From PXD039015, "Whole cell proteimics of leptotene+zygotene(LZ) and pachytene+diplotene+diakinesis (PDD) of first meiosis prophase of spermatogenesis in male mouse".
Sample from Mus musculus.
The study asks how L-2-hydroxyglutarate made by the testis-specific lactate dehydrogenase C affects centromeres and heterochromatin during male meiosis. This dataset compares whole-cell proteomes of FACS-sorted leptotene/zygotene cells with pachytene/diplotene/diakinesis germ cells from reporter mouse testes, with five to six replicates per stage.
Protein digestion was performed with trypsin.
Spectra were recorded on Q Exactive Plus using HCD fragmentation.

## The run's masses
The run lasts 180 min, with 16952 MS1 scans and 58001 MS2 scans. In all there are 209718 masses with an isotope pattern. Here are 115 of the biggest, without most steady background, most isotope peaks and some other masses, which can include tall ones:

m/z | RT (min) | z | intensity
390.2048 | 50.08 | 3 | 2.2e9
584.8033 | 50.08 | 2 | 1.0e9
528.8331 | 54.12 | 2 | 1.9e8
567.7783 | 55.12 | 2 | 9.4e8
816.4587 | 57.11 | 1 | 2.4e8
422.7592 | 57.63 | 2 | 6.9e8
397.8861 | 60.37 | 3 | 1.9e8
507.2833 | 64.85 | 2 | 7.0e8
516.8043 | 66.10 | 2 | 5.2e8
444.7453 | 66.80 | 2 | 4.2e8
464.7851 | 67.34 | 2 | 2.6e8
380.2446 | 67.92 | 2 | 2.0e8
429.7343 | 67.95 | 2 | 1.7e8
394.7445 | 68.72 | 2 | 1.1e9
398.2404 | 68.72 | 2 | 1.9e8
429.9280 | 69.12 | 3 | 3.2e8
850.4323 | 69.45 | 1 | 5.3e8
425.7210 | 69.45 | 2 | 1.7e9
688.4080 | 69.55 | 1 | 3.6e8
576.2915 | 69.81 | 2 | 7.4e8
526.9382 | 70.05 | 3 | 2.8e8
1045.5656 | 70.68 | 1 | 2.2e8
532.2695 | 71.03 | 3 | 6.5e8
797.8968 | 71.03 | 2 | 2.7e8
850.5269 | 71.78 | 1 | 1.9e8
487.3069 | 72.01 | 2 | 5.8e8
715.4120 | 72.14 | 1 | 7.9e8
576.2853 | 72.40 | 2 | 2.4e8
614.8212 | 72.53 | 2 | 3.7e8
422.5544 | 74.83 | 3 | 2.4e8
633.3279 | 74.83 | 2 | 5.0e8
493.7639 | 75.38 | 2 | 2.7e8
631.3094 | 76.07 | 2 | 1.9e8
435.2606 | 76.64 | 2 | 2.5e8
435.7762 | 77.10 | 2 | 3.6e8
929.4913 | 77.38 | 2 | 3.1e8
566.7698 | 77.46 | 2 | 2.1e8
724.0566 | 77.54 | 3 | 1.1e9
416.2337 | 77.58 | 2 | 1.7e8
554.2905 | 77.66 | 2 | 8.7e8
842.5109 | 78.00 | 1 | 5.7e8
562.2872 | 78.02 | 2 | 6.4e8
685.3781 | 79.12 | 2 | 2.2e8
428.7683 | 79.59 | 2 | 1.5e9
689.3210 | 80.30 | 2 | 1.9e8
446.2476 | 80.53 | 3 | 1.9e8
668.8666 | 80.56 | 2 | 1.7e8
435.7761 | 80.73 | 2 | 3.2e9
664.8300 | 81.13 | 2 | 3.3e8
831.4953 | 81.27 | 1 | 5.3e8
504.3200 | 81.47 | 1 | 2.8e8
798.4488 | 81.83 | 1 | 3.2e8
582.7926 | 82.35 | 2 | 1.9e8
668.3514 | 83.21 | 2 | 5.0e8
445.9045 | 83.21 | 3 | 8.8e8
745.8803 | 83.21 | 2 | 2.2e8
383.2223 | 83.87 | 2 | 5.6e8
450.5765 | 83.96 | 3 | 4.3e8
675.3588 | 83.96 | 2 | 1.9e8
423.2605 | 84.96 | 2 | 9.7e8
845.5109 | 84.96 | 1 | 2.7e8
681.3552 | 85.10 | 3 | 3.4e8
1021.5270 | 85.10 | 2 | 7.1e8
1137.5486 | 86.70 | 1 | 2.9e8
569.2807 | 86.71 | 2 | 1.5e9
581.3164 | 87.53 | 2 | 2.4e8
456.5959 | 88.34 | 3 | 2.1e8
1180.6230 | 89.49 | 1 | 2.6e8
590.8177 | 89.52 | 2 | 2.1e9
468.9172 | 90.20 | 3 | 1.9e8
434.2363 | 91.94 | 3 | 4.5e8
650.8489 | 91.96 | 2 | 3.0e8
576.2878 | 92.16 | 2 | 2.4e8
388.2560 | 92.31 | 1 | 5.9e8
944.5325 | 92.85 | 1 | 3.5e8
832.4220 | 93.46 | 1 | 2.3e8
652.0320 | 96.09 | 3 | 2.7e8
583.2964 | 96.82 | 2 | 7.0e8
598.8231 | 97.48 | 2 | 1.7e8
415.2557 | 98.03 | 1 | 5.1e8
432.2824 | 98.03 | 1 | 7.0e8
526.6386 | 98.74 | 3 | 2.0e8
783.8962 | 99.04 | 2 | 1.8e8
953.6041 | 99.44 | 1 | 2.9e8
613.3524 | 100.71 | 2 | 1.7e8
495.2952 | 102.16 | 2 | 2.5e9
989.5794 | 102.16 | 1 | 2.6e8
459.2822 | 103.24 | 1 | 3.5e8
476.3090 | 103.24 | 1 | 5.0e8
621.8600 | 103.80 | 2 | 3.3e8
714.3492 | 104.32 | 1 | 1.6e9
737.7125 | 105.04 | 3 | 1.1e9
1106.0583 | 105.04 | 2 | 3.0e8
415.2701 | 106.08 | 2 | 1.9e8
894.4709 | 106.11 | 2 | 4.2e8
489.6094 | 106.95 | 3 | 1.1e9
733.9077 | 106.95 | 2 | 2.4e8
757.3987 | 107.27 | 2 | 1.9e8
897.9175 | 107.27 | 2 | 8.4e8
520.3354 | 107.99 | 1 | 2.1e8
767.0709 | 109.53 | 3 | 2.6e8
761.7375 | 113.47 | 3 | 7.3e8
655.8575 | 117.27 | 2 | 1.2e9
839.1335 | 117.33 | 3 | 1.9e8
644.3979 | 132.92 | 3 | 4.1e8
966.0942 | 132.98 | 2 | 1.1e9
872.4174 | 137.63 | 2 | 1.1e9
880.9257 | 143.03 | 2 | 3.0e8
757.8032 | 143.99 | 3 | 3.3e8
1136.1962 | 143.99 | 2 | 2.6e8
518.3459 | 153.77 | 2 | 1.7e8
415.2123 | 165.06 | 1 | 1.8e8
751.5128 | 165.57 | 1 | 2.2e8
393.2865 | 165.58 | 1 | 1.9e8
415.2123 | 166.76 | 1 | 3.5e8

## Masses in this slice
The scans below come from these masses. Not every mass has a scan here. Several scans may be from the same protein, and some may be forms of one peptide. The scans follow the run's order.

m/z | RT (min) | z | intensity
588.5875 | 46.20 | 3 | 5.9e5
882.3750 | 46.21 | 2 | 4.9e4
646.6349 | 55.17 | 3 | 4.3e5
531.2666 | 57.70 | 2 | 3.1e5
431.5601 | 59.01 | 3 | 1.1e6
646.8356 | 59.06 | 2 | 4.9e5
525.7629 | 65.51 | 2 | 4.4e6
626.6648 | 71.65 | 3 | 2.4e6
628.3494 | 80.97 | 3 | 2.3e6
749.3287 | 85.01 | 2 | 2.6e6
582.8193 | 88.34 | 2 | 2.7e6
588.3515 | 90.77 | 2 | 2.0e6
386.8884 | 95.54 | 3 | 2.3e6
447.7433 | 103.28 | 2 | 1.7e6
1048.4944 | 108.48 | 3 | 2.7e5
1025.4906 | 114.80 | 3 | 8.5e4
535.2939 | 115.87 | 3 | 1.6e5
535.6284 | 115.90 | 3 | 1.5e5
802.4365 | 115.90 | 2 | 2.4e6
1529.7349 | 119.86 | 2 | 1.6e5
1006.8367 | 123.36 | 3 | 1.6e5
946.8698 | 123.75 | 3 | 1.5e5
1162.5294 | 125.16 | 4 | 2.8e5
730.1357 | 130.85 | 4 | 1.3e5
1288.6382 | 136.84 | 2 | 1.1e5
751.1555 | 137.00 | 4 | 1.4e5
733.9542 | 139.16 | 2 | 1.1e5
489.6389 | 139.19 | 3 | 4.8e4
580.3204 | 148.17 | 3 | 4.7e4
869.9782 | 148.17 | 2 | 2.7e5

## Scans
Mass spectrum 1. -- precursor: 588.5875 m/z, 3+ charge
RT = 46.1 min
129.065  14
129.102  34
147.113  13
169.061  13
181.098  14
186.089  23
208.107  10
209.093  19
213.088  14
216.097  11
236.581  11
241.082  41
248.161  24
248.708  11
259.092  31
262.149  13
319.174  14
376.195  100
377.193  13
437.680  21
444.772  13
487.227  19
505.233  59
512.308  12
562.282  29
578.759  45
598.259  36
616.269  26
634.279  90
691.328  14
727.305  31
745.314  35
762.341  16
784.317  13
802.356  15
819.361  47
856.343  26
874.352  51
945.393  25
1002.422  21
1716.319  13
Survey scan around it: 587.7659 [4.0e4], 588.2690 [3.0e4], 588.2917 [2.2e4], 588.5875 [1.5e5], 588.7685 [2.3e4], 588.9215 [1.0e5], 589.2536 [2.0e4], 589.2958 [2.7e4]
Rank 1: EGSRGEEEAGQEEGGSR (confident)
From: E3 ubiquitin-protein ligase HUWE1 (Huwe1, Q7TMY8)
Interpreted peaks: 129.07 -> internal AG, 169.06 -> b2-H2O, 186.09 -> internal GQ, 241.08 -> internal EE-H2O, 259.09 -> internal EE, 262.15 -> y2, 319.17 -> y3, 376.20 -> y4, 437.68 -> b8(2+), 487.23 -> b5, 505.23 -> y5, 598.26 -> b6-H2O, 616.27 -> b6, 634.28 -> y6, 727.31 -> b7-H2O, 745.31 -> b7, 762.34 -> y7, 819.36 -> y8, 856.34 -> b8-H2O, 874.35 -> b8, 945.39 -> b9, 1002.42 -> b10

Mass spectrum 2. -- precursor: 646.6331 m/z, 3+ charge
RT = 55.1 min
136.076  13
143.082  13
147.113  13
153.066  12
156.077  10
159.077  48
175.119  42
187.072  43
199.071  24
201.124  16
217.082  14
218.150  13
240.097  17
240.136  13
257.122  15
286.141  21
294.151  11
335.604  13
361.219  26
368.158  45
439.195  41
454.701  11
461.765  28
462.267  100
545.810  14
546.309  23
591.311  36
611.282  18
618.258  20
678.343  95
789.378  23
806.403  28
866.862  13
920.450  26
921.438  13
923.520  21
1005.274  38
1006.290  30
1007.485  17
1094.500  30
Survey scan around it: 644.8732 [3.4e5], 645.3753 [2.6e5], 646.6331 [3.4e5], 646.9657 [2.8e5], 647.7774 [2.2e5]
Rank 1: QQQAATSESSNQSETSVR (confident)
From: E3 ubiquitin-protein ligase HUWE1 (Huwe1, Q7TMY8)
Interpreted peaks: 143.08 -> internal AA, 175.12 -> y1, 199.07 -> internal SE-H2O, 217.08 -> internal SE, 240.10 -> b2-NH3, 257.12 -> b2, 361.22 -> y3, 368.16 -> b3-NH3, 439.20 -> b4-NH3, 462.27 -> y4, 591.31 -> y5, 611.28 -> b6-NH3, 678.34 -> y6, 789.38 -> y7-NH3, 806.40 -> y7, 920.45 -> y8, 1007.49 -> y9, 1094.50 -> y10

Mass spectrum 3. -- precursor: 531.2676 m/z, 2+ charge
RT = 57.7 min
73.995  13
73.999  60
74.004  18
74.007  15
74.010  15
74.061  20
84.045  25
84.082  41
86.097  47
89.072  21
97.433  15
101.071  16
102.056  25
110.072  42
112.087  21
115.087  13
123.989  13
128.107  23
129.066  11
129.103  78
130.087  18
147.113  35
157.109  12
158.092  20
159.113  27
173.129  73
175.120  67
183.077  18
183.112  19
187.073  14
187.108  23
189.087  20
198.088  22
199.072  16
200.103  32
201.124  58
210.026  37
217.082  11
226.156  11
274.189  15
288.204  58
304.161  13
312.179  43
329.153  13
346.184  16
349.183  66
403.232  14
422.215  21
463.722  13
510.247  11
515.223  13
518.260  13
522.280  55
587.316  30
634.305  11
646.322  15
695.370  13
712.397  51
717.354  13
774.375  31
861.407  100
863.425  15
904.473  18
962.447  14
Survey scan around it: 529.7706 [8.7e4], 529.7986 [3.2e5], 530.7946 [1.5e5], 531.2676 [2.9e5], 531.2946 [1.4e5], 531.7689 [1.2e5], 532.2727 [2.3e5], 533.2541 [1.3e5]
Rank 1: VTSGAQDDLR (confident)
From: Mitochondrial inner membrane m-AAA protease component paraplegin (Spg7, Q3ULF4)
Interpreted peaks: 74.06 -> immonium T, 84.05 -> immonium Q-NH3, 86.10 -> immonium L/I, 101.07 -> immonium Q, 112.09 -> immonium R-NH3, 157.11 -> y1-H2O, 158.09 -> y1-NH3, 173.13 -> a2, 175.12 -> y1, 183.11 -> b2-H2O, 201.12 -> b2, 288.20 -> y2, 403.23 -> y3, 518.26 -> y4, 646.32 -> y5, 717.35 -> y6, 774.38 -> y7, 861.41 -> y8, 962.45 -> y9

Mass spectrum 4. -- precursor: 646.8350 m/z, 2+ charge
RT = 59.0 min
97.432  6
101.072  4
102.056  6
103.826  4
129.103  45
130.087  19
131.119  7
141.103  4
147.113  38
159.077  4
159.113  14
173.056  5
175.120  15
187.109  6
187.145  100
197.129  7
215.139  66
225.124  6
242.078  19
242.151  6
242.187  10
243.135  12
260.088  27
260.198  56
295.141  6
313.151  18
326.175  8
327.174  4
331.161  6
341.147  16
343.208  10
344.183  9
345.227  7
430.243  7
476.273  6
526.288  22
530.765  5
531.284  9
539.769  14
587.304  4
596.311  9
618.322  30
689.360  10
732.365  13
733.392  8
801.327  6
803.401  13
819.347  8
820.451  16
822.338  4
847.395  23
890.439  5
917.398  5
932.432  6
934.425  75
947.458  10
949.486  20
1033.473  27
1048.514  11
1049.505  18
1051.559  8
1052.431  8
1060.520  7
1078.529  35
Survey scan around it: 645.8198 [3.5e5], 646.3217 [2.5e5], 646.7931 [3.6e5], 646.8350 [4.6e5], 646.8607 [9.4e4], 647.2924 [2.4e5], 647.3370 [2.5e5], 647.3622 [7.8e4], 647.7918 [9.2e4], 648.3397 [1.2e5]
Rank 1: TLEESKETDIK (confident)
From: E3 ubiquitin-protein ligase HUWE1 (Huwe1, Q7TMY8)
Interpreted peaks: 102.06 -> immonium E, 129.10 -> y1-H2O, 130.09 -> y1-NH3, 147.11 -> y1, 187.15 -> a2, 197.13 -> b2-H2O, 215.14 -> b2, 225.12 -> internal LE-H2O, 242.19 -> y2-H2O, 243.14 -> internal LE, 260.20 -> y2, 326.18 -> b3-H2O, 344.18 -> b3, 476.27 -> y4, 530.77 -> y9-H2O(2+), 539.77 -> y9(2+), 587.30 -> y5-H2O, 596.31 -> y10(2+), 820.45 -> y7, 949.49 -> y8, 1033.47 -> b9, 1060.52 -> y9-H2O, 1078.53 -> y9
Likely also present: GDSVSDNGSEAVR, 2+, precursor 646.79. Ions: 173.06 -> b2, 175.12 -> y1, 260.09 -> b3, 345.23 -> y3, 618.32 -> y6, 732.37 -> y7, 847.40 -> y8, 934.43 -> y9

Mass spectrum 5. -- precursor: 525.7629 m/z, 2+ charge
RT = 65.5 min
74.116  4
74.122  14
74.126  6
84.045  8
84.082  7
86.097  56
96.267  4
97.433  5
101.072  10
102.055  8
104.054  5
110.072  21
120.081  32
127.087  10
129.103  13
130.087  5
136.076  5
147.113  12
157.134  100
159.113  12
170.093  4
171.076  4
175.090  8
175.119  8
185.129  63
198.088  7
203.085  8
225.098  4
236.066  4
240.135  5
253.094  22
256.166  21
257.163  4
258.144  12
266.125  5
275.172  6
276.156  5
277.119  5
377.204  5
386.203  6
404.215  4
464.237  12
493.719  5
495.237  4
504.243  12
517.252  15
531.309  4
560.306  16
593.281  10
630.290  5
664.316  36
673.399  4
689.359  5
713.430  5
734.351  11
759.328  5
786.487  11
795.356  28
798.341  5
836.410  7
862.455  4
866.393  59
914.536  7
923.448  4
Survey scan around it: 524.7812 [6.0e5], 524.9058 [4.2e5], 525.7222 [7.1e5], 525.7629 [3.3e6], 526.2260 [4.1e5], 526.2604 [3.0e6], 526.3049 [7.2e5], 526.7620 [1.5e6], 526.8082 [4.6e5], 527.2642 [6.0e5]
Rank 1: ALAMAESTEK (confident)
From: E3 ubiquitin-protein ligase HUWE1 (Huwe1, Q7TMY8)
Interpreted peaks: 84.05 -> immonium E-H2O, 84.08 -> immonium K-NH3, 86.10 -> immonium L/I, 102.06 -> immonium E, 104.05 -> immonium M, 129.10 -> y1-H2O, 130.09 -> y1-NH3, 147.11 -> y1, 157.13 -> a2, 175.09 -> internal AM-CO, 185.13 -> b2, 203.09 -> internal AM, 256.17 -> b3, 258.14 -> y2-H2O, 276.16 -> y2, 377.20 -> y3, 464.24 -> y4, 517.25 -> precursor-NH3(2+), 593.28 -> y5, 664.32 -> y6, 795.36 -> y7, 866.39 -> y8

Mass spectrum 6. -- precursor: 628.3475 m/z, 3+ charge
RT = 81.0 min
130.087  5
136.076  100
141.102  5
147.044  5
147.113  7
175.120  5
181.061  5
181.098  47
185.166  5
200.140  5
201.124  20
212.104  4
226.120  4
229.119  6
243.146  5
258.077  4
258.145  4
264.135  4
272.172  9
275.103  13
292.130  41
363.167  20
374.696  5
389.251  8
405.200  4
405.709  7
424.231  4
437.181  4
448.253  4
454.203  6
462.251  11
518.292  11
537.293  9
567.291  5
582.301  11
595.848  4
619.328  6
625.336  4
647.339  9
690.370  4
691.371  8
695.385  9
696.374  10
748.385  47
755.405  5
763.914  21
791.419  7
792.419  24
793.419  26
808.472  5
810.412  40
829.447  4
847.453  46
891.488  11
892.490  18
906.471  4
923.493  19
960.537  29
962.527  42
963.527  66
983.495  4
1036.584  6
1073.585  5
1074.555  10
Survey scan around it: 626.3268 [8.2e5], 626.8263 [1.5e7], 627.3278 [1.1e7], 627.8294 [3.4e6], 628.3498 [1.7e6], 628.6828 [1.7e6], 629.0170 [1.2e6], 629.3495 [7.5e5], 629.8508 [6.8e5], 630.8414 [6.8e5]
Rank 1: DLKPNGANILVTEENKK (confident)
From: E3 ubiquitin-protein ligase HUWE1 (Huwe1, Q7TMY8)
Interpreted peaks: 130.09 -> y1-NH3, 147.11 -> y1, 201.12 -> a2, 229.12 -> b2, 374.70 -> y6(2+), 389.25 -> y3, 405.71 -> b8(2+), 424.23 -> y7(2+), 454.20 -> internal PNGAN, 462.25 -> b9(2+), 518.29 -> y4, 567.29 -> internal PNGANI, 625.34 -> b6, 647.34 -> y5, 696.37 -> b7, 748.39 -> y6, 755.41 -> y14-NH3(2+), 763.91 -> y14(2+), 810.41 -> b8, 829.45 -> y7-H2O, 847.45 -> y7, 906.47 -> b9-NH3, 923.49 -> b9, 960.54 -> y8, 1036.58 -> b10

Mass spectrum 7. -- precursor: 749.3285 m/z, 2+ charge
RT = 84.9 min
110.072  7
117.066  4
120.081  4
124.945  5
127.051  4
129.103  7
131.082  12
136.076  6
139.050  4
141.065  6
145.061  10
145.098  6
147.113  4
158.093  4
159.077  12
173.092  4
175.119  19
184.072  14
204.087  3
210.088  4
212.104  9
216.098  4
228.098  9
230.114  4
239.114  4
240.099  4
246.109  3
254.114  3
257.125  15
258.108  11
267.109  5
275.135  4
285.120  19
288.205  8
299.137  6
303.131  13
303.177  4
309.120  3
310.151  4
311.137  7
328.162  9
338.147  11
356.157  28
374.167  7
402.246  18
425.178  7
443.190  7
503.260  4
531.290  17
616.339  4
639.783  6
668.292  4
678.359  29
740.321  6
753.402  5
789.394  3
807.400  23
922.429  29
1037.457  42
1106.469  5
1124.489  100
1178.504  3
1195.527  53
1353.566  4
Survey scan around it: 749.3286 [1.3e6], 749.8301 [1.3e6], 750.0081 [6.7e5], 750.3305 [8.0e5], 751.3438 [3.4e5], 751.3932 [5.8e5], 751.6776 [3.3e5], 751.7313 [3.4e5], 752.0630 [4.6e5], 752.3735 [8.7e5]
Rank 1: GSGTASDDEFENLR (confident)
From: E3 ubiquitin-protein ligase HUWE1 (Huwe1, Q7TMY8)
Interpreted peaks: 117.07 -> a2, 120.08 -> immonium F, 127.05 -> b2-H2O, 131.08 -> internal GT-CO, 141.07 -> internal GT-H2O, 145.06 -> b2, 145.10 -> internal TA-CO, 158.09 -> y1-NH3, 159.08 -> internal GT, 173.09 -> internal TA, 175.12 -> y1, 184.07 -> b3-H2O, 212.10 -> internal GTA-H2O, 228.10 -> internal SGT-H2O, 230.11 -> internal GTA, 246.11 -> internal SGT, 275.14 -> a4, 285.12 -> b4-H2O, 288.21 -> y2, 303.13 -> b4, 356.16 -> b5-H2O, 374.17 -> b5, 402.25 -> y3, 443.19 -> b6-H2O, 531.29 -> y4, 639.78 -> y11-H2O(2+), 668.29 -> y12-H2O(2+), 678.36 -> y5, 740.32 -> precursor-H2O(2+), 789.39 -> y6-H2O, 807.40 -> y6, 922.43 -> y7, 1037.46 -> y8, 1106.47 -> y9-H2O, 1124.49 -> y9, 1178.50 -> y10-NH3, 1195.53 -> y10

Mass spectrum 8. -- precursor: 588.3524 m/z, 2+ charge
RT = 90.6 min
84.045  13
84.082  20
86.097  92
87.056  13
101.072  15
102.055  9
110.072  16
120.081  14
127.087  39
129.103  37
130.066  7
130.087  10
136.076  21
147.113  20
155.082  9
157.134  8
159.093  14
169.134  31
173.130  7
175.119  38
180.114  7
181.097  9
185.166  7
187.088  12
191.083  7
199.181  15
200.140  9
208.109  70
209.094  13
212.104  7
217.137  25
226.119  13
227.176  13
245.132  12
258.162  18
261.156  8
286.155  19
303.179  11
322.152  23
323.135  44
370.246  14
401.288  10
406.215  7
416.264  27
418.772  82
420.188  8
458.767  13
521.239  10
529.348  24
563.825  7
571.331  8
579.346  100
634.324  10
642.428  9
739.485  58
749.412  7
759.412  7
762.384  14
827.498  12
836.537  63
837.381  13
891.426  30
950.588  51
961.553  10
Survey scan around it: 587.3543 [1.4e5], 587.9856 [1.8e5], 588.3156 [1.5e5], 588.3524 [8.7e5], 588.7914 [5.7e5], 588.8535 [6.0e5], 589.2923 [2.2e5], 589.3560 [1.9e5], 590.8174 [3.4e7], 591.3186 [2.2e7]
Rank 1: QPNPPLILQR (confident)
From: E3 ubiquitin-protein ligase HUWE1 (Huwe1, Q7TMY8)
Interpreted peaks: 84.05 -> immonium Q-NH3, 86.10 -> immonium L/I, 87.06 -> immonium N, 101.07 -> a1, 175.12 -> y1, 199.18 -> internal LI-CO, 208.11 -> b2-H2O, 209.09 -> b2-NH3, 212.10 -> internal PN, 226.12 -> b2, 227.18 -> internal LI, 286.16 -> y2-NH3, 303.18 -> y2, 322.15 -> b3-H2O, 323.14 -> b3-NH3, 370.25 -> y6(2+), 416.26 -> y3, 418.77 -> y7(2+), 420.19 -> b4-NH3, 529.35 -> y4, 579.35 -> precursor-H2O(2+), 642.43 -> y5, 739.49 -> y6, 836.54 -> y7, 950.59 -> y8

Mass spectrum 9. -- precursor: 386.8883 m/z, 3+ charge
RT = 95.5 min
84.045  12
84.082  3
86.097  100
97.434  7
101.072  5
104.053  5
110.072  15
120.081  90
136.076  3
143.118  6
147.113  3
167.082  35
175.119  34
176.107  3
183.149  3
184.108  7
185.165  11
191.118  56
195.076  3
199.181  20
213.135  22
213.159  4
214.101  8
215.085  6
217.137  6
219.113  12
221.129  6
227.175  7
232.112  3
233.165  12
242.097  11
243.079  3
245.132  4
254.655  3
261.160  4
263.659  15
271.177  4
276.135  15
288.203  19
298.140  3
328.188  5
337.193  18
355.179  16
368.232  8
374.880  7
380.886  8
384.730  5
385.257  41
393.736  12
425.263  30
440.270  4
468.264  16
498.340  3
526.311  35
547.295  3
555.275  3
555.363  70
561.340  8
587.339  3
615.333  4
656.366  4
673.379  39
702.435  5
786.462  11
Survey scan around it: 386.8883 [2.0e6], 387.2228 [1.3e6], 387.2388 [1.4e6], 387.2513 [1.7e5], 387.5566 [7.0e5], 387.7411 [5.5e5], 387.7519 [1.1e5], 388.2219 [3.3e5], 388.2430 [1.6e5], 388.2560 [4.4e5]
Rank 1: QMLLFTHIR (confident)
From: E3 ubiquitin-protein ligase HUWE1 (Huwe1, Q7TMY8)
Interpreted peaks: 84.05 -> immonium Q-NH3, 86.10 -> immonium L/I, 101.07 -> a1, 104.05 -> immonium M, 110.07 -> immonium H, 120.08 -> immonium F, 175.12 -> y1, 199.18 -> internal LL-CO, 213.14 -> y3(2+), 217.14 -> internal ML-CO, 227.18 -> internal LL, 232.11 -> a2, 233.17 -> internal LF-CO, 242.10 -> b2-H2O, 243.08 -> b2-NH3, 245.13 -> internal ML, 254.66 -> y4-H2O(2+), 261.16 -> internal LF, 263.66 -> y4(2+), 271.18 -> y2-NH3, 288.20 -> y2, 328.19 -> y5-H2O(2+), 337.19 -> y5(2+), 355.18 -> b3-H2O, 380.89 -> precursor-H2O(3+), 384.73 -> y6-H2O(2+), 393.74 -> y6(2+), 425.26 -> y3, 468.26 -> b4-H2O, 526.31 -> y4, 615.33 -> b5-H2O, 673.38 -> y5, 786.46 -> y6

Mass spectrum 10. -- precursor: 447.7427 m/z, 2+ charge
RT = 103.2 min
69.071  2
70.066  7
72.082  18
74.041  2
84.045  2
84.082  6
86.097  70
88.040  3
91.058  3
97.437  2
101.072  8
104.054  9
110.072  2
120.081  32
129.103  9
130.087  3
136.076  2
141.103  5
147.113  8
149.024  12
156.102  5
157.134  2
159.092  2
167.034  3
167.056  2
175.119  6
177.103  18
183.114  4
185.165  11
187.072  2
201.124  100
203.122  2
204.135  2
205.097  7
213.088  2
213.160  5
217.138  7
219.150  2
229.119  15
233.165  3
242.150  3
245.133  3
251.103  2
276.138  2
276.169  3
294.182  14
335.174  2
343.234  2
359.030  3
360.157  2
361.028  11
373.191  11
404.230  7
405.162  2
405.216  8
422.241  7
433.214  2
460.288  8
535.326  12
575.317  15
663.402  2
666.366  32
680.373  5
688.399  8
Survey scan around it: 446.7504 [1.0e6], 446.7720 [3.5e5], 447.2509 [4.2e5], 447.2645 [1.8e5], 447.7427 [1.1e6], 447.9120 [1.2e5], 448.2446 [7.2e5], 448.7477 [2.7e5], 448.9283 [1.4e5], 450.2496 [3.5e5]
Rank 1: DIMIQFK (confident)
From: Cullin-4B (Cul4b, A2A432)
Interpreted peaks: 84.05 -> immonium Q-NH3, 84.08 -> immonium K-NH3, 86.10 -> immonium L/I, 88.04 -> a1, 101.07 -> immonium Q, 104.05 -> immonium M, 120.08 -> immonium F, 129.10 -> y1-H2O, 130.09 -> y1-NH3, 147.11 -> y1, 201.12 -> a2, 217.14 -> internal IM-CO, 229.12 -> b2, 242.15 -> internal IQ, 245.13 -> internal IM, 276.17 -> y2-H2O, 294.18 -> y2, 360.16 -> b3, 373.19 -> internal MIQ, 404.23 -> y3-H2O, 405.22 -> y3-NH3, 422.24 -> y3, 535.33 -> y4, 666.37 -> y5

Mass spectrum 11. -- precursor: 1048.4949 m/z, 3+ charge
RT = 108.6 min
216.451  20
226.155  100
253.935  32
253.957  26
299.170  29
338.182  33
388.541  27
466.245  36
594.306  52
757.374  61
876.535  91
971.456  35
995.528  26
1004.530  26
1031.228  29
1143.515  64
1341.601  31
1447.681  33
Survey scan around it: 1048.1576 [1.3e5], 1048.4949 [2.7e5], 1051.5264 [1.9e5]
Rank 1: SDPKPGGTTQEVGQLLQDM(+15.99)GDDVYQQYR isolated at M+2 (possible)
From: E3 ubiquitin-protein ligase HUWE1 (Huwe1, Q7TMY8), if the peptide is right
Interpreted peaks: 338.18 -> y2, 466.25 -> y3, 594.31 -> y4, 757.37 -> y5, 971.46 -> y7, 1143.52 -> y9

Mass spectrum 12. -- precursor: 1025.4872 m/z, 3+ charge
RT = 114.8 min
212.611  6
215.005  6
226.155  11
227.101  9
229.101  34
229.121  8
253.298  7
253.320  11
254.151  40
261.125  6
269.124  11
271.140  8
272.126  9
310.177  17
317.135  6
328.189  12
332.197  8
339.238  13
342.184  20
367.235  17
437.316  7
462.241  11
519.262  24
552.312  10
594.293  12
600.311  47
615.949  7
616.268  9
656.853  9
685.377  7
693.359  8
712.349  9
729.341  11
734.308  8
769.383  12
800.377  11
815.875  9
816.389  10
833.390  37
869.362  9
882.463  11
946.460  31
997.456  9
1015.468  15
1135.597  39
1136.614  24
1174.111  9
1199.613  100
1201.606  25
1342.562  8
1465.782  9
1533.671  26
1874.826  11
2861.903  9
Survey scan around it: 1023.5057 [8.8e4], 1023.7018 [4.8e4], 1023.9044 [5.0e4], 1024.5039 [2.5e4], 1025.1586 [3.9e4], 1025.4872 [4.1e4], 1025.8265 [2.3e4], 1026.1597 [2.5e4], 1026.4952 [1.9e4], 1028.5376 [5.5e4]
Rank 1: AEATQDLASGASASSADPMIPGVLGGAEGPM(+15.99)AK isolated at M+1 (probable)
From: Ubiquitin-conjugating enzyme E2 S (Ube2s, Q921J4)
Interpreted peaks: 229.10 -> internal PM, 229.12 -> internal DL, 254.15 -> internal PGV, 272.13 -> b3, 342.18 -> internal PMI, 367.24 -> internal IPGV, 462.24 -> y4, 519.26 -> y5, 600.31 -> y13(2+), 616.27 -> b6, 656.85 -> y14(2+), 729.34 -> b7, 769.38 -> y9-CH4SO, 800.38 -> b8, 833.39 -> y9, 946.46 -> y10, 997.46 -> b11-H2O, 1015.47 -> b11, 1199.61 -> y13, 1533.67 -> b17, 1874.83 -> b20

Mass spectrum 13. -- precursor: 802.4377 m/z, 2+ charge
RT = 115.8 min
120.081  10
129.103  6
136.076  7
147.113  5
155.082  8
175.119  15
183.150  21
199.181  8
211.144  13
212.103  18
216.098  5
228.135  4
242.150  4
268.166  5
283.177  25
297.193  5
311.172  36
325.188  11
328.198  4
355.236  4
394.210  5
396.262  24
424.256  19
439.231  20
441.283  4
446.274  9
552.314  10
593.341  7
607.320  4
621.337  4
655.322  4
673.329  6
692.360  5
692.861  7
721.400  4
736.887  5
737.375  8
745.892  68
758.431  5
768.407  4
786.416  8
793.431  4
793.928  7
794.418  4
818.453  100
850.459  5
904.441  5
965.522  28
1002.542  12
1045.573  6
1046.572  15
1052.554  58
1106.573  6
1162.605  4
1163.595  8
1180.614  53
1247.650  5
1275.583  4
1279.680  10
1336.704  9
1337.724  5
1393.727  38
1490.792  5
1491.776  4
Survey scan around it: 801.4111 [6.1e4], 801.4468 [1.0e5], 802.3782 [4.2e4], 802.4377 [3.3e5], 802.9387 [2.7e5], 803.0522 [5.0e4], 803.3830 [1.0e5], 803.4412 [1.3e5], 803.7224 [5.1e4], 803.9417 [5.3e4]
Rank 1: LPGGVQSFPQFSALR (confident)
From: E3 ubiquitin-protein ligase HUWE1 (Huwe1, Q7TMY8)
Interpreted peaks: 120.08 -> immonium F, 155.08 -> internal PG, 175.12 -> y1, 183.15 -> a2, 211.14 -> b2, 212.10 -> internal PGG, 216.10 -> internal QS, 228.14 -> internal VQ, 268.17 -> b3, 297.19 -> a4, 311.17 -> internal PGGV, 325.19 -> b4, 396.26 -> a5, 424.26 -> b5, 439.23 -> internal PGGVQ, 446.27 -> y4, 552.31 -> b6, 593.34 -> y5, 621.34 -> b7-H2O, 721.40 -> y6, 736.89 -> y14-H2O(2+), 737.38 -> y14-NH3(2+), 745.89 -> y14(2+), 768.41 -> b8-H2O, 786.42 -> b8, 793.43 -> precursor-H2O(2+), 793.93 -> precursor-NH3(2+), 818.45 -> y7, 965.52 -> y8, 1052.55 -> y9, 1162.61 -> y10-H2O, 1163.60 -> y10-NH3, 1180.61 -> y10, 1279.68 -> y11, 1336.70 -> y12, 1393.73 -> y13

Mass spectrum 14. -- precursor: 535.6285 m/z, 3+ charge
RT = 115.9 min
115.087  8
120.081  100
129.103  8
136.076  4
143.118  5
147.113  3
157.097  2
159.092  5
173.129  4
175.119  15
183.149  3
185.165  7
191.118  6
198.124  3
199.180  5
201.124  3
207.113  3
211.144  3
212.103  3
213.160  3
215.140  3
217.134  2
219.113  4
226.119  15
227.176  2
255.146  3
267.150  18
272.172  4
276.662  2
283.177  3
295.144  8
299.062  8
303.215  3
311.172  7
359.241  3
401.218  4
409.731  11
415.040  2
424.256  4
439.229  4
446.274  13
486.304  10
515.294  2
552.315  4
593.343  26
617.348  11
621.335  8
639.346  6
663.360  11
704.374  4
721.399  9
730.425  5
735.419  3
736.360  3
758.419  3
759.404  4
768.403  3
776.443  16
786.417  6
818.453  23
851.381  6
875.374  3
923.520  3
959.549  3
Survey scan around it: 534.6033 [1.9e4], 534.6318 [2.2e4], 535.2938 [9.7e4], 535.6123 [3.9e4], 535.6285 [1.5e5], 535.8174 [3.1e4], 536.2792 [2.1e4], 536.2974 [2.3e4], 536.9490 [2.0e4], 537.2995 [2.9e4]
Rank 1: LPGGVQSFPQFSALR isolated at M+1 (confident)
From: E3 ubiquitin-protein ligase HUWE1 (Huwe1, Q7TMY8)
Interpreted peaks: 120.08 -> immonium F, 129.10 -> internal GV-CO, 157.10 -> internal GV, 175.12 -> y1, 183.15 -> a2, 198.12 -> internal PQ-CO, 211.14 -> b2, 212.10 -> internal PGG, 226.12 -> internal PQ, 311.17 -> internal PGGV, 359.24 -> y3, 401.22 -> y7-NH3(2+), 409.73 -> y7(2+), 424.26 -> b5, 439.23 -> internal PGGVQ, 446.27 -> y4, 552.32 -> b6, 593.34 -> y5, 621.34 -> b7-H2O, 639.35 -> b7, 704.37 -> y6-NH3, 721.40 -> y6, 758.42 -> a8, 768.40 -> b8-H2O, 786.42 -> b8, 818.45 -> y7

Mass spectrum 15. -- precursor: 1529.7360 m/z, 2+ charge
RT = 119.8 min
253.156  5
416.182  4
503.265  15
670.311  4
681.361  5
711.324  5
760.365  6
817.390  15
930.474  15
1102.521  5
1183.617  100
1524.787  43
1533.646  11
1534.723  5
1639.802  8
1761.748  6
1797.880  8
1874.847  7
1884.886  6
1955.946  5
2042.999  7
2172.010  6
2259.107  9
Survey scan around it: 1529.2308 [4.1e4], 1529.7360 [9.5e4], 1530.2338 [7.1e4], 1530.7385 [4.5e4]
Rank 1: AEATQDLASGASASSADPMIPGVLGGAEGPMAK isolated at M+1 (probable)
From: Ubiquitin-conjugating enzyme E2 S (Ube2s, Q921J4)
Interpreted peaks: 503.27 -> y5, 711.32 -> b7-H2O, 760.37 -> y8, 817.39 -> y9, 930.47 -> y10, 1102.52 -> b12, 1183.62 -> y13, 1524.79 -> y16, 1533.65 -> b17, 1639.80 -> y17, 1761.75 -> b19, 1797.88 -> y19, 1874.85 -> b20, 1884.89 -> y20, 1955.95 -> y21, 2043.00 -> y22

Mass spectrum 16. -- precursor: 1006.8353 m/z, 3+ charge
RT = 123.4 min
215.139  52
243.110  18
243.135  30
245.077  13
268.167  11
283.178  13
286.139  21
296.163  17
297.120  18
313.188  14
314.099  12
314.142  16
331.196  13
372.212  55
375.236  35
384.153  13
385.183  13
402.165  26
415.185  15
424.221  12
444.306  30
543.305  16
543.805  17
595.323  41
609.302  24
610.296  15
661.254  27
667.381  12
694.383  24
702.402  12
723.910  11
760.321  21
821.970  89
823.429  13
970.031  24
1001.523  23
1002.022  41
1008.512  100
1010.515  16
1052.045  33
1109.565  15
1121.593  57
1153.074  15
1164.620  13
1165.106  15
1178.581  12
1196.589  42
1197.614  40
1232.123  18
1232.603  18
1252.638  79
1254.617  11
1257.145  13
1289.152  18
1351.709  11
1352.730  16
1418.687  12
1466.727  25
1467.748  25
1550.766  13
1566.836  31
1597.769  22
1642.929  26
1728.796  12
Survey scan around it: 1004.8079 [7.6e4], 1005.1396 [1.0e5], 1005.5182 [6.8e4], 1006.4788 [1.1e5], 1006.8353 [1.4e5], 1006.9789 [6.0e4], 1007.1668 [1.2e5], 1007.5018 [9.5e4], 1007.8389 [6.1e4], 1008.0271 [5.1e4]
Rank 1: ELAQNASSDTPM(+15.99)DPVTFIQTLPSDLRR (confident)
From: E3 ubiquitin-protein ligase HUWE1 (Huwe1, Q7TMY8)
Interpreted peaks: 215.14 -> a2, 243.14 -> b2, 296.16 -> b3-H2O, 313.19 -> internal LAQ, 372.21 -> y6(2+), 385.18 -> internal AQNA, 424.22 -> b4-H2O, 444.31 -> y3, 543.31 -> y9(2+), 543.81 -> y9(2+) M+1, 609.30 -> b6-H2O, 723.91 -> y12(2+), 821.97 -> y14(2+), 1001.52 -> y17(2+), 1002.02 -> y17(2+) M+1, 1052.05 -> y18(2+), 1109.57 -> y19(2+), 1153.07 -> y20(2+), 1196.59 -> y21(2+), 1232.12 -> y22(2+), 1257.15 -> y23-CH4SO(2+), 1289.15 -> y23(2+), 1642.93 -> y14

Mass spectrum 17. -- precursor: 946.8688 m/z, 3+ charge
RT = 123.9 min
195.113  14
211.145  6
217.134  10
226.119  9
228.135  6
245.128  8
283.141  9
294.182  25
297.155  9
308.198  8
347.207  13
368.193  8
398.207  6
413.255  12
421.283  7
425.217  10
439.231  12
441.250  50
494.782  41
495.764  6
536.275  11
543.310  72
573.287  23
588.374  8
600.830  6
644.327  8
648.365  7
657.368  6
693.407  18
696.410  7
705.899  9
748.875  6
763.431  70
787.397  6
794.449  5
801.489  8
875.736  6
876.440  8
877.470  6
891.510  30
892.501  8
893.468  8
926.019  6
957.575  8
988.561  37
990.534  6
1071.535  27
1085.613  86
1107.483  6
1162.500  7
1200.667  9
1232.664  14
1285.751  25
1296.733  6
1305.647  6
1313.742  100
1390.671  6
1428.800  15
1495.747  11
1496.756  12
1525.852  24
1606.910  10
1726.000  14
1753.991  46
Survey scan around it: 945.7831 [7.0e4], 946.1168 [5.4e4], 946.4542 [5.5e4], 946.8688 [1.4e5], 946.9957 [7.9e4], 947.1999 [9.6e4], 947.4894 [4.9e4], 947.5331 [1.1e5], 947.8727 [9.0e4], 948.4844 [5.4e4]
Rank 1: QGPPRPPYPPLLPPVFPPPTPPPQVR (probable)
From: Cullin-4B (Cul4b, A2A432)
Interpreted peaks: 195.11 -> internal PP, 211.15 -> internal PL, 217.13 -> internal FP-CO, 226.12 -> internal PQ, 228.14 -> internal QV, 245.13 -> internal FP, 283.14 -> b3, 294.18 -> internal PPV, 308.20 -> internal PPL, 347.21 -> y6(2+), 421.28 -> internal PPLL, 441.25 -> internal PPVF, 494.78 -> y9(2+), 495.76 -> b9(2+), 543.31 -> y10(2+), 600.83 -> b11(2+), 648.37 -> b12-H2O(2+), 657.37 -> b12(2+), 693.41 -> y6, 705.90 -> b13(2+), 763.43 -> y14(2+), 794.45 -> y7, 876.44 -> b8-NH3, 891.51 -> y8, 893.47 -> b8, 926.02 -> b17(2+), 988.56 -> y9, 990.53 -> b9, 1085.61 -> y10, 1200.67 -> b11, 1232.66 -> y11, 1285.75 -> a12, 1296.73 -> b12-NH3, 1313.74 -> b12, 1428.80 -> y13, 1525.85 -> y14, 1606.91 -> b15, 1726.00 -> a16, 1753.99 -> b16

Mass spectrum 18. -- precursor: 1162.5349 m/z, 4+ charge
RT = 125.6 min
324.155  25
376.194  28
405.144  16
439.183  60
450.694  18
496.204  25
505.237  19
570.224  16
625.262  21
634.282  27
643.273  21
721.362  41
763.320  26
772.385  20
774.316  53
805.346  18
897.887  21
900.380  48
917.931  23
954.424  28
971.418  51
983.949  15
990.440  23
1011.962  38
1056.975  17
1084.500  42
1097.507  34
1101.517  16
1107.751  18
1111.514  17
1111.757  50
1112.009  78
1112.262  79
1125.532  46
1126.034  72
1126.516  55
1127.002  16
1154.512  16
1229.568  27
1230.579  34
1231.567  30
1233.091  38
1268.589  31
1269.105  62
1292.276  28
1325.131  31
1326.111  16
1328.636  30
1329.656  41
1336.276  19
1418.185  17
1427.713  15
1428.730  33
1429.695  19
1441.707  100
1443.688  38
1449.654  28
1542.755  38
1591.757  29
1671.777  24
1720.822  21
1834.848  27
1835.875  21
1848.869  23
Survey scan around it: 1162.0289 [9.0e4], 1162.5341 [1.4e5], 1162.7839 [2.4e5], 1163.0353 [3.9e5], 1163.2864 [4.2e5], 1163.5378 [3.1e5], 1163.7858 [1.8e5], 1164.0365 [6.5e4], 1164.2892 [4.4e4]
Rank 1: FGPPEDMPQTSSSHSDLGQLASQGGLGMYETPLFLAHEEESGGR (probable)
Interpreted peaks: 324.16 -> internal PPE, 376.19 -> y4, 439.18 -> internal PPED, 450.69 -> y8(2+), 505.24 -> y5, 570.22 -> internal PPEDM, 625.26 -> b6-H2O, 634.28 -> y6, 643.27 -> b6, 721.36 -> y13(2+), 763.32 -> y7, 774.32 -> b7, 900.38 -> y8, 917.93 -> y16(2+), 971.42 -> y9, 1011.96 -> y18(2+), 1084.50 -> y10, 1111.51 -> y42(4+), 1111.76 -> y42(4+) M+1, 1112.01 -> y42(4+) M+2, 1112.26 -> y42(4+) M+3, 1125.53 -> y21(2+), 1126.03 -> y21(2+) M+1, 1126.52 -> b22-H2O(2+), 1127.00 -> b22-NH3(2+), 1231.57 -> y11, 1233.09 -> y23(2+), 1268.59 -> y24(2+), 1325.13 -> y25(2+), 1441.71 -> y13, 1542.76 -> y14, 1671.78 -> y15, 1834.85 -> y16

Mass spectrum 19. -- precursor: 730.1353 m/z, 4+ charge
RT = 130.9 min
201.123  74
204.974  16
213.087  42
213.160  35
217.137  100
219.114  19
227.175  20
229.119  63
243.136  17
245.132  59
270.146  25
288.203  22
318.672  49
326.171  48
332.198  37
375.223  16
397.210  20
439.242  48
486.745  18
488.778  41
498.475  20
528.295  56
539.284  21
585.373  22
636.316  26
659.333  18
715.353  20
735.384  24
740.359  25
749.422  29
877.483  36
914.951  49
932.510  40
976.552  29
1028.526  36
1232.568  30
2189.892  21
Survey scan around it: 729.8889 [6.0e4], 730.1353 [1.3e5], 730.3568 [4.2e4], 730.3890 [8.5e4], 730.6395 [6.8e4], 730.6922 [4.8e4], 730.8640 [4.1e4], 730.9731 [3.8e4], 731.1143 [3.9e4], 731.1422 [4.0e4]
Rank 1: KTDPPPLQVLPDLASSAEQSLAMPFHK (probable)
From: DNA-damage inducible protein 2 (Ddi2, A0ABA7IXF2)
Interpreted peaks: 270.15 -> b5(2+), 318.67 -> b6(2+), 326.17 -> internal LPD, 397.21 -> internal PDLA, 439.24 -> b8(2+), 488.78 -> b9(2+), 528.30 -> y4, 539.28 -> b5, 659.33 -> y5, 749.42 -> b7, 877.48 -> b8, 914.95 -> y17(2+), 976.55 -> b9

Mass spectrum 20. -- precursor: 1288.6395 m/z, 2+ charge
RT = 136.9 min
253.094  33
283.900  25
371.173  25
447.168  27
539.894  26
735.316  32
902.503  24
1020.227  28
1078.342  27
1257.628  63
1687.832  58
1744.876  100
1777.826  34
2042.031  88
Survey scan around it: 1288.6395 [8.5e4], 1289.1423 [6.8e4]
Rank 1: QFGMAPSIGPVSFPEAQEGLMGIGR (possible)
From: Mitochondrial inner membrane m-AAA protease component paraplegin (Spg7, Q3ULF4), if the peptide is right
Interpreted peaks: 447.17 -> b4-NH3, 1257.63 -> y12, 1687.83 -> y16, 1744.88 -> y17, 2042.03 -> y20

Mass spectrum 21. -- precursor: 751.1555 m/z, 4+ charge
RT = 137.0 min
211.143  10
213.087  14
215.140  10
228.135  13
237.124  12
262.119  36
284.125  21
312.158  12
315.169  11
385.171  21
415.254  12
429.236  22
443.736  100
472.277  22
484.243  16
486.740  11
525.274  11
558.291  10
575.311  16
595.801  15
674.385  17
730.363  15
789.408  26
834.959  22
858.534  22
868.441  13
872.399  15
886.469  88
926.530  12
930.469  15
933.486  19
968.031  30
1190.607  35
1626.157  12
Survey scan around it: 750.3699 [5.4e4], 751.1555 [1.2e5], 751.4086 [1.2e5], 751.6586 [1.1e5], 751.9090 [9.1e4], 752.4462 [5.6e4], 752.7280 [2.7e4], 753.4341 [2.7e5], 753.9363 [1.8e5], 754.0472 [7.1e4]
Rank 1: LTDLVKEYDLIVHQLATYPDVNNSIK (probable)
From: Vacuolar protein sorting-associated protein 26A (Vps26a, P40336)
Interpreted peaks: 213.09 -> internal PD, 215.14 -> b2, 312.16 -> b3-H2O, 315.17 -> internal NSI, 429.24 -> internal TDLV, 443.74 -> y8(2+), 525.27 -> y9(2+), 558.29 -> y5-NH3, 575.31 -> y5, 674.39 -> y6, 789.41 -> y7, 868.44 -> y8-H2O, 886.47 -> y8, 926.53 -> b16(2+), 968.03 -> b17-H2O(2+), 1190.61 -> b10

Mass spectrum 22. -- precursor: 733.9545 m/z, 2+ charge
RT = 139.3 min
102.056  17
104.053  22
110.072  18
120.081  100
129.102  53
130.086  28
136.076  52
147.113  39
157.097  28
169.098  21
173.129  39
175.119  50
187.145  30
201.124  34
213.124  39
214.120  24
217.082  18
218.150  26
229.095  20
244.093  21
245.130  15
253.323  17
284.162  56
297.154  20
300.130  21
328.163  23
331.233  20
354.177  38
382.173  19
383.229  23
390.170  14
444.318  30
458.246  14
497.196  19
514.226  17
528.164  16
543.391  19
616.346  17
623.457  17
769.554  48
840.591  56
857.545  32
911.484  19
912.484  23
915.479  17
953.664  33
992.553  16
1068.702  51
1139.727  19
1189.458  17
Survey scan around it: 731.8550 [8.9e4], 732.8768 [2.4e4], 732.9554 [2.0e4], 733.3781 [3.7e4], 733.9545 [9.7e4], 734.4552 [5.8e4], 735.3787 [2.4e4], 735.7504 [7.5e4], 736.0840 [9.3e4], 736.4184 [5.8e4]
Rank 1: VGGNADLALLVLLAK (confident)
From: DNA-damage inducible protein 2 (Ddi2, A0ABA7IXF2)
Interpreted peaks: 129.10 -> a2, 130.09 -> y1-NH3, 147.11 -> y1, 157.10 -> b2, 201.12 -> y2-NH3, 214.12 -> b3, 218.15 -> y2, 229.10 -> internal GGN, 300.13 -> internal GGNA, 328.16 -> b4, 331.23 -> y3, 382.17 -> b5-NH3, 444.32 -> y4, 497.20 -> b6-NH3, 514.23 -> b6, 543.39 -> y5, 769.55 -> y7, 840.59 -> y8, 1068.70 -> y10

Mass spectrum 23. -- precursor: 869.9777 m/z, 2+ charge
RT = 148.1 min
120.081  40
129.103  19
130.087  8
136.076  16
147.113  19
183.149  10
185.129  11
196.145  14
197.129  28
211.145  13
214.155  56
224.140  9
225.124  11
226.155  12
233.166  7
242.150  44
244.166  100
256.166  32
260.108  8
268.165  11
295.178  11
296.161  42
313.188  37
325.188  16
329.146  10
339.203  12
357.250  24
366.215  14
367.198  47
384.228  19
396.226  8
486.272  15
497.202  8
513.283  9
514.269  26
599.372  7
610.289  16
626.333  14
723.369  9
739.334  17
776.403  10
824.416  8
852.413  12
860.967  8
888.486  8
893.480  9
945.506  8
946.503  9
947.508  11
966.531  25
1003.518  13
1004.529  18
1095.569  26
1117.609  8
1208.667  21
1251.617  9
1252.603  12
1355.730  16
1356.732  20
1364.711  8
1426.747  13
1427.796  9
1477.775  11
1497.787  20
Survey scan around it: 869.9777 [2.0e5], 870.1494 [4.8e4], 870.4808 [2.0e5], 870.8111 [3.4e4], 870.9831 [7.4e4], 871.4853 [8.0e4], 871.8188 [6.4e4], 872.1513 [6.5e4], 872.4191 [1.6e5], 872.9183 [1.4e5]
Rank 1: QLAAFLEGFYEIIPK (confident)
From: E3 ubiquitin-protein ligase HUWE1 (Huwe1, Q7TMY8)
Interpreted peaks: 120.08 -> immonium F, 129.10 -> y1-H2O, 130.09 -> y1-NH3, 136.08 -> immonium Y, 147.11 -> y1, 183.15 -> internal IP-CO, 185.13 -> internal LA, 211.15 -> internal IP, 214.16 -> a2, 224.14 -> b2-H2O, 225.12 -> b2-NH3, 226.16 -> y2-H2O, 242.15 -> b2, 244.17 -> y2, 256.17 -> internal LAA, 295.18 -> b3-H2O, 296.16 -> b3-NH3, 313.19 -> b3, 357.25 -> y3, 366.22 -> b4-H2O, 367.20 -> b4-NH3, 384.23 -> b4, 497.20 -> internal EGFY, 513.28 -> b5-H2O, 514.27 -> b5-NH3, 599.37 -> y5, 860.97 -> precursor-H2O(2+), 966.53 -> y8, 1095.57 -> y9, 1208.67 -> y10, 1251.62 -> b11-H2O, 1252.60 -> b11-NH3, 1355.73 -> y11, 1356.73 -> y11 M+1, 1364.71 -> b12-H2O, 1426.75 -> y12, 1477.78 -> b13-H2O, 1497.79 -> y13

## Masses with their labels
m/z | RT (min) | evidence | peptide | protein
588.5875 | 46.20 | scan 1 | EGSRGEEEAGQEEGGSR | Huwe1
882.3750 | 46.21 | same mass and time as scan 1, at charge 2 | EGSRGEEEAGQEEGGSR | Huwe1
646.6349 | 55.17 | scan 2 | QQQAATSESSNQSETSVR | Huwe1
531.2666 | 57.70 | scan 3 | VTSGAQDDLR | Spg7
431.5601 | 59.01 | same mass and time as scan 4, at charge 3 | TLEESKETDIK | Huwe1
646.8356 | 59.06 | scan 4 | TLEESKETDIK | Huwe1
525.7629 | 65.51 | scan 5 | ALAMAESTEK | Huwe1
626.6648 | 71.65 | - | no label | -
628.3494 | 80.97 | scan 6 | DLKPNGANILVTEENKK | Huwe1
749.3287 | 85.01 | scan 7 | GSGTASDDEFENLR | Huwe1
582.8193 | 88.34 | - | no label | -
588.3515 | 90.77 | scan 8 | QPNPPLILQR | Huwe1
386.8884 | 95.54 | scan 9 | QMLLFTHIR | Huwe1
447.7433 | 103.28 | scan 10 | DIMIQFK | Cul4b
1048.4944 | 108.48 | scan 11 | SDPKPGGTTQEVGQLLQDM(+15.99)GDDVYQQYR isolated at M+2 (uncertain) | Huwe1, if the peptide is right
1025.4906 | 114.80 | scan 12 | AEATQDLASGASASSADPMIPGVLGGAEGPM(+15.99)AK isolated at M+1 | Ube2s
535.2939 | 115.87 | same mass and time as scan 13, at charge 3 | LPGGVQSFPQFSALR | Huwe1
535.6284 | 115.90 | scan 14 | LPGGVQSFPQFSALR isolated at M+1 | Huwe1
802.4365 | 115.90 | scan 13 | LPGGVQSFPQFSALR | Huwe1
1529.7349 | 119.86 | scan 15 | AEATQDLASGASASSADPMIPGVLGGAEGPMAK isolated at M+1 | Ube2s
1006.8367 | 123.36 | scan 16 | ELAQNASSDTPM(+15.99)DPVTFIQTLPSDLRR | Huwe1
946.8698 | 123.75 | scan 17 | QGPPRPPYPPLLPPVFPPPTPPPQVR | Cul4b
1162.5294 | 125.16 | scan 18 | FGPPEDMPQTSSSHSDLGQLASQGGLGMYETPLFLAHEEESGGR | -
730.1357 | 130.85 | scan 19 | KTDPPPLQVLPDLASSAEQSLAMPFHK | Ddi2
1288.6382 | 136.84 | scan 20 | QFGMAPSIGPVSFPEAQEGLMGIGR (uncertain) | Spg7, if the peptide is right
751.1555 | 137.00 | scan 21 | LTDLVKEYDLIVHQLATYPDVNNSIK | Vps26a
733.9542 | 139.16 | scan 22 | VGGNADLALLVLLAK | Ddi2
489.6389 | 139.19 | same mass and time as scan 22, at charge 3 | VGGNADLALLVLLAK | Ddi2
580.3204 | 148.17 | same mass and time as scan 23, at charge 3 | QLAAFLEGFYEIIPK | Huwe1
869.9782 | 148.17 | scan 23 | QLAAFLEGFYEIIPK | Huwe1

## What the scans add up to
- Scans 1, 2, 4, 5, 6, 7, 8, 9, 13, 14, 16 and 23: 11 peptides of E3 ubiquitin-protein ligase HUWE1 (Huwe1, Q7TMY8). These scans cover residues 254-262, 1226-1240, 1296-1312, 1703-1713, 1902-1915, 2163-2172, 2570-2579, 3045-3071, 3789-3806, 4191-4207 and 4225-4239 of its 4377 residues. Scan 11 may belong here too.
- Scans 10 and 17: 2 peptides of Cullin-4B (Cul4b, A2A432). These scans cover residues 34-59 and 714-720 of its 970 residues.
- Scans 19 and 22: 2 peptides of DNA-damage inducible protein 2 (Ddi2, A0ABA7IXF2). These scans cover residues 492-518 and 987-1001 of its 1007 residues.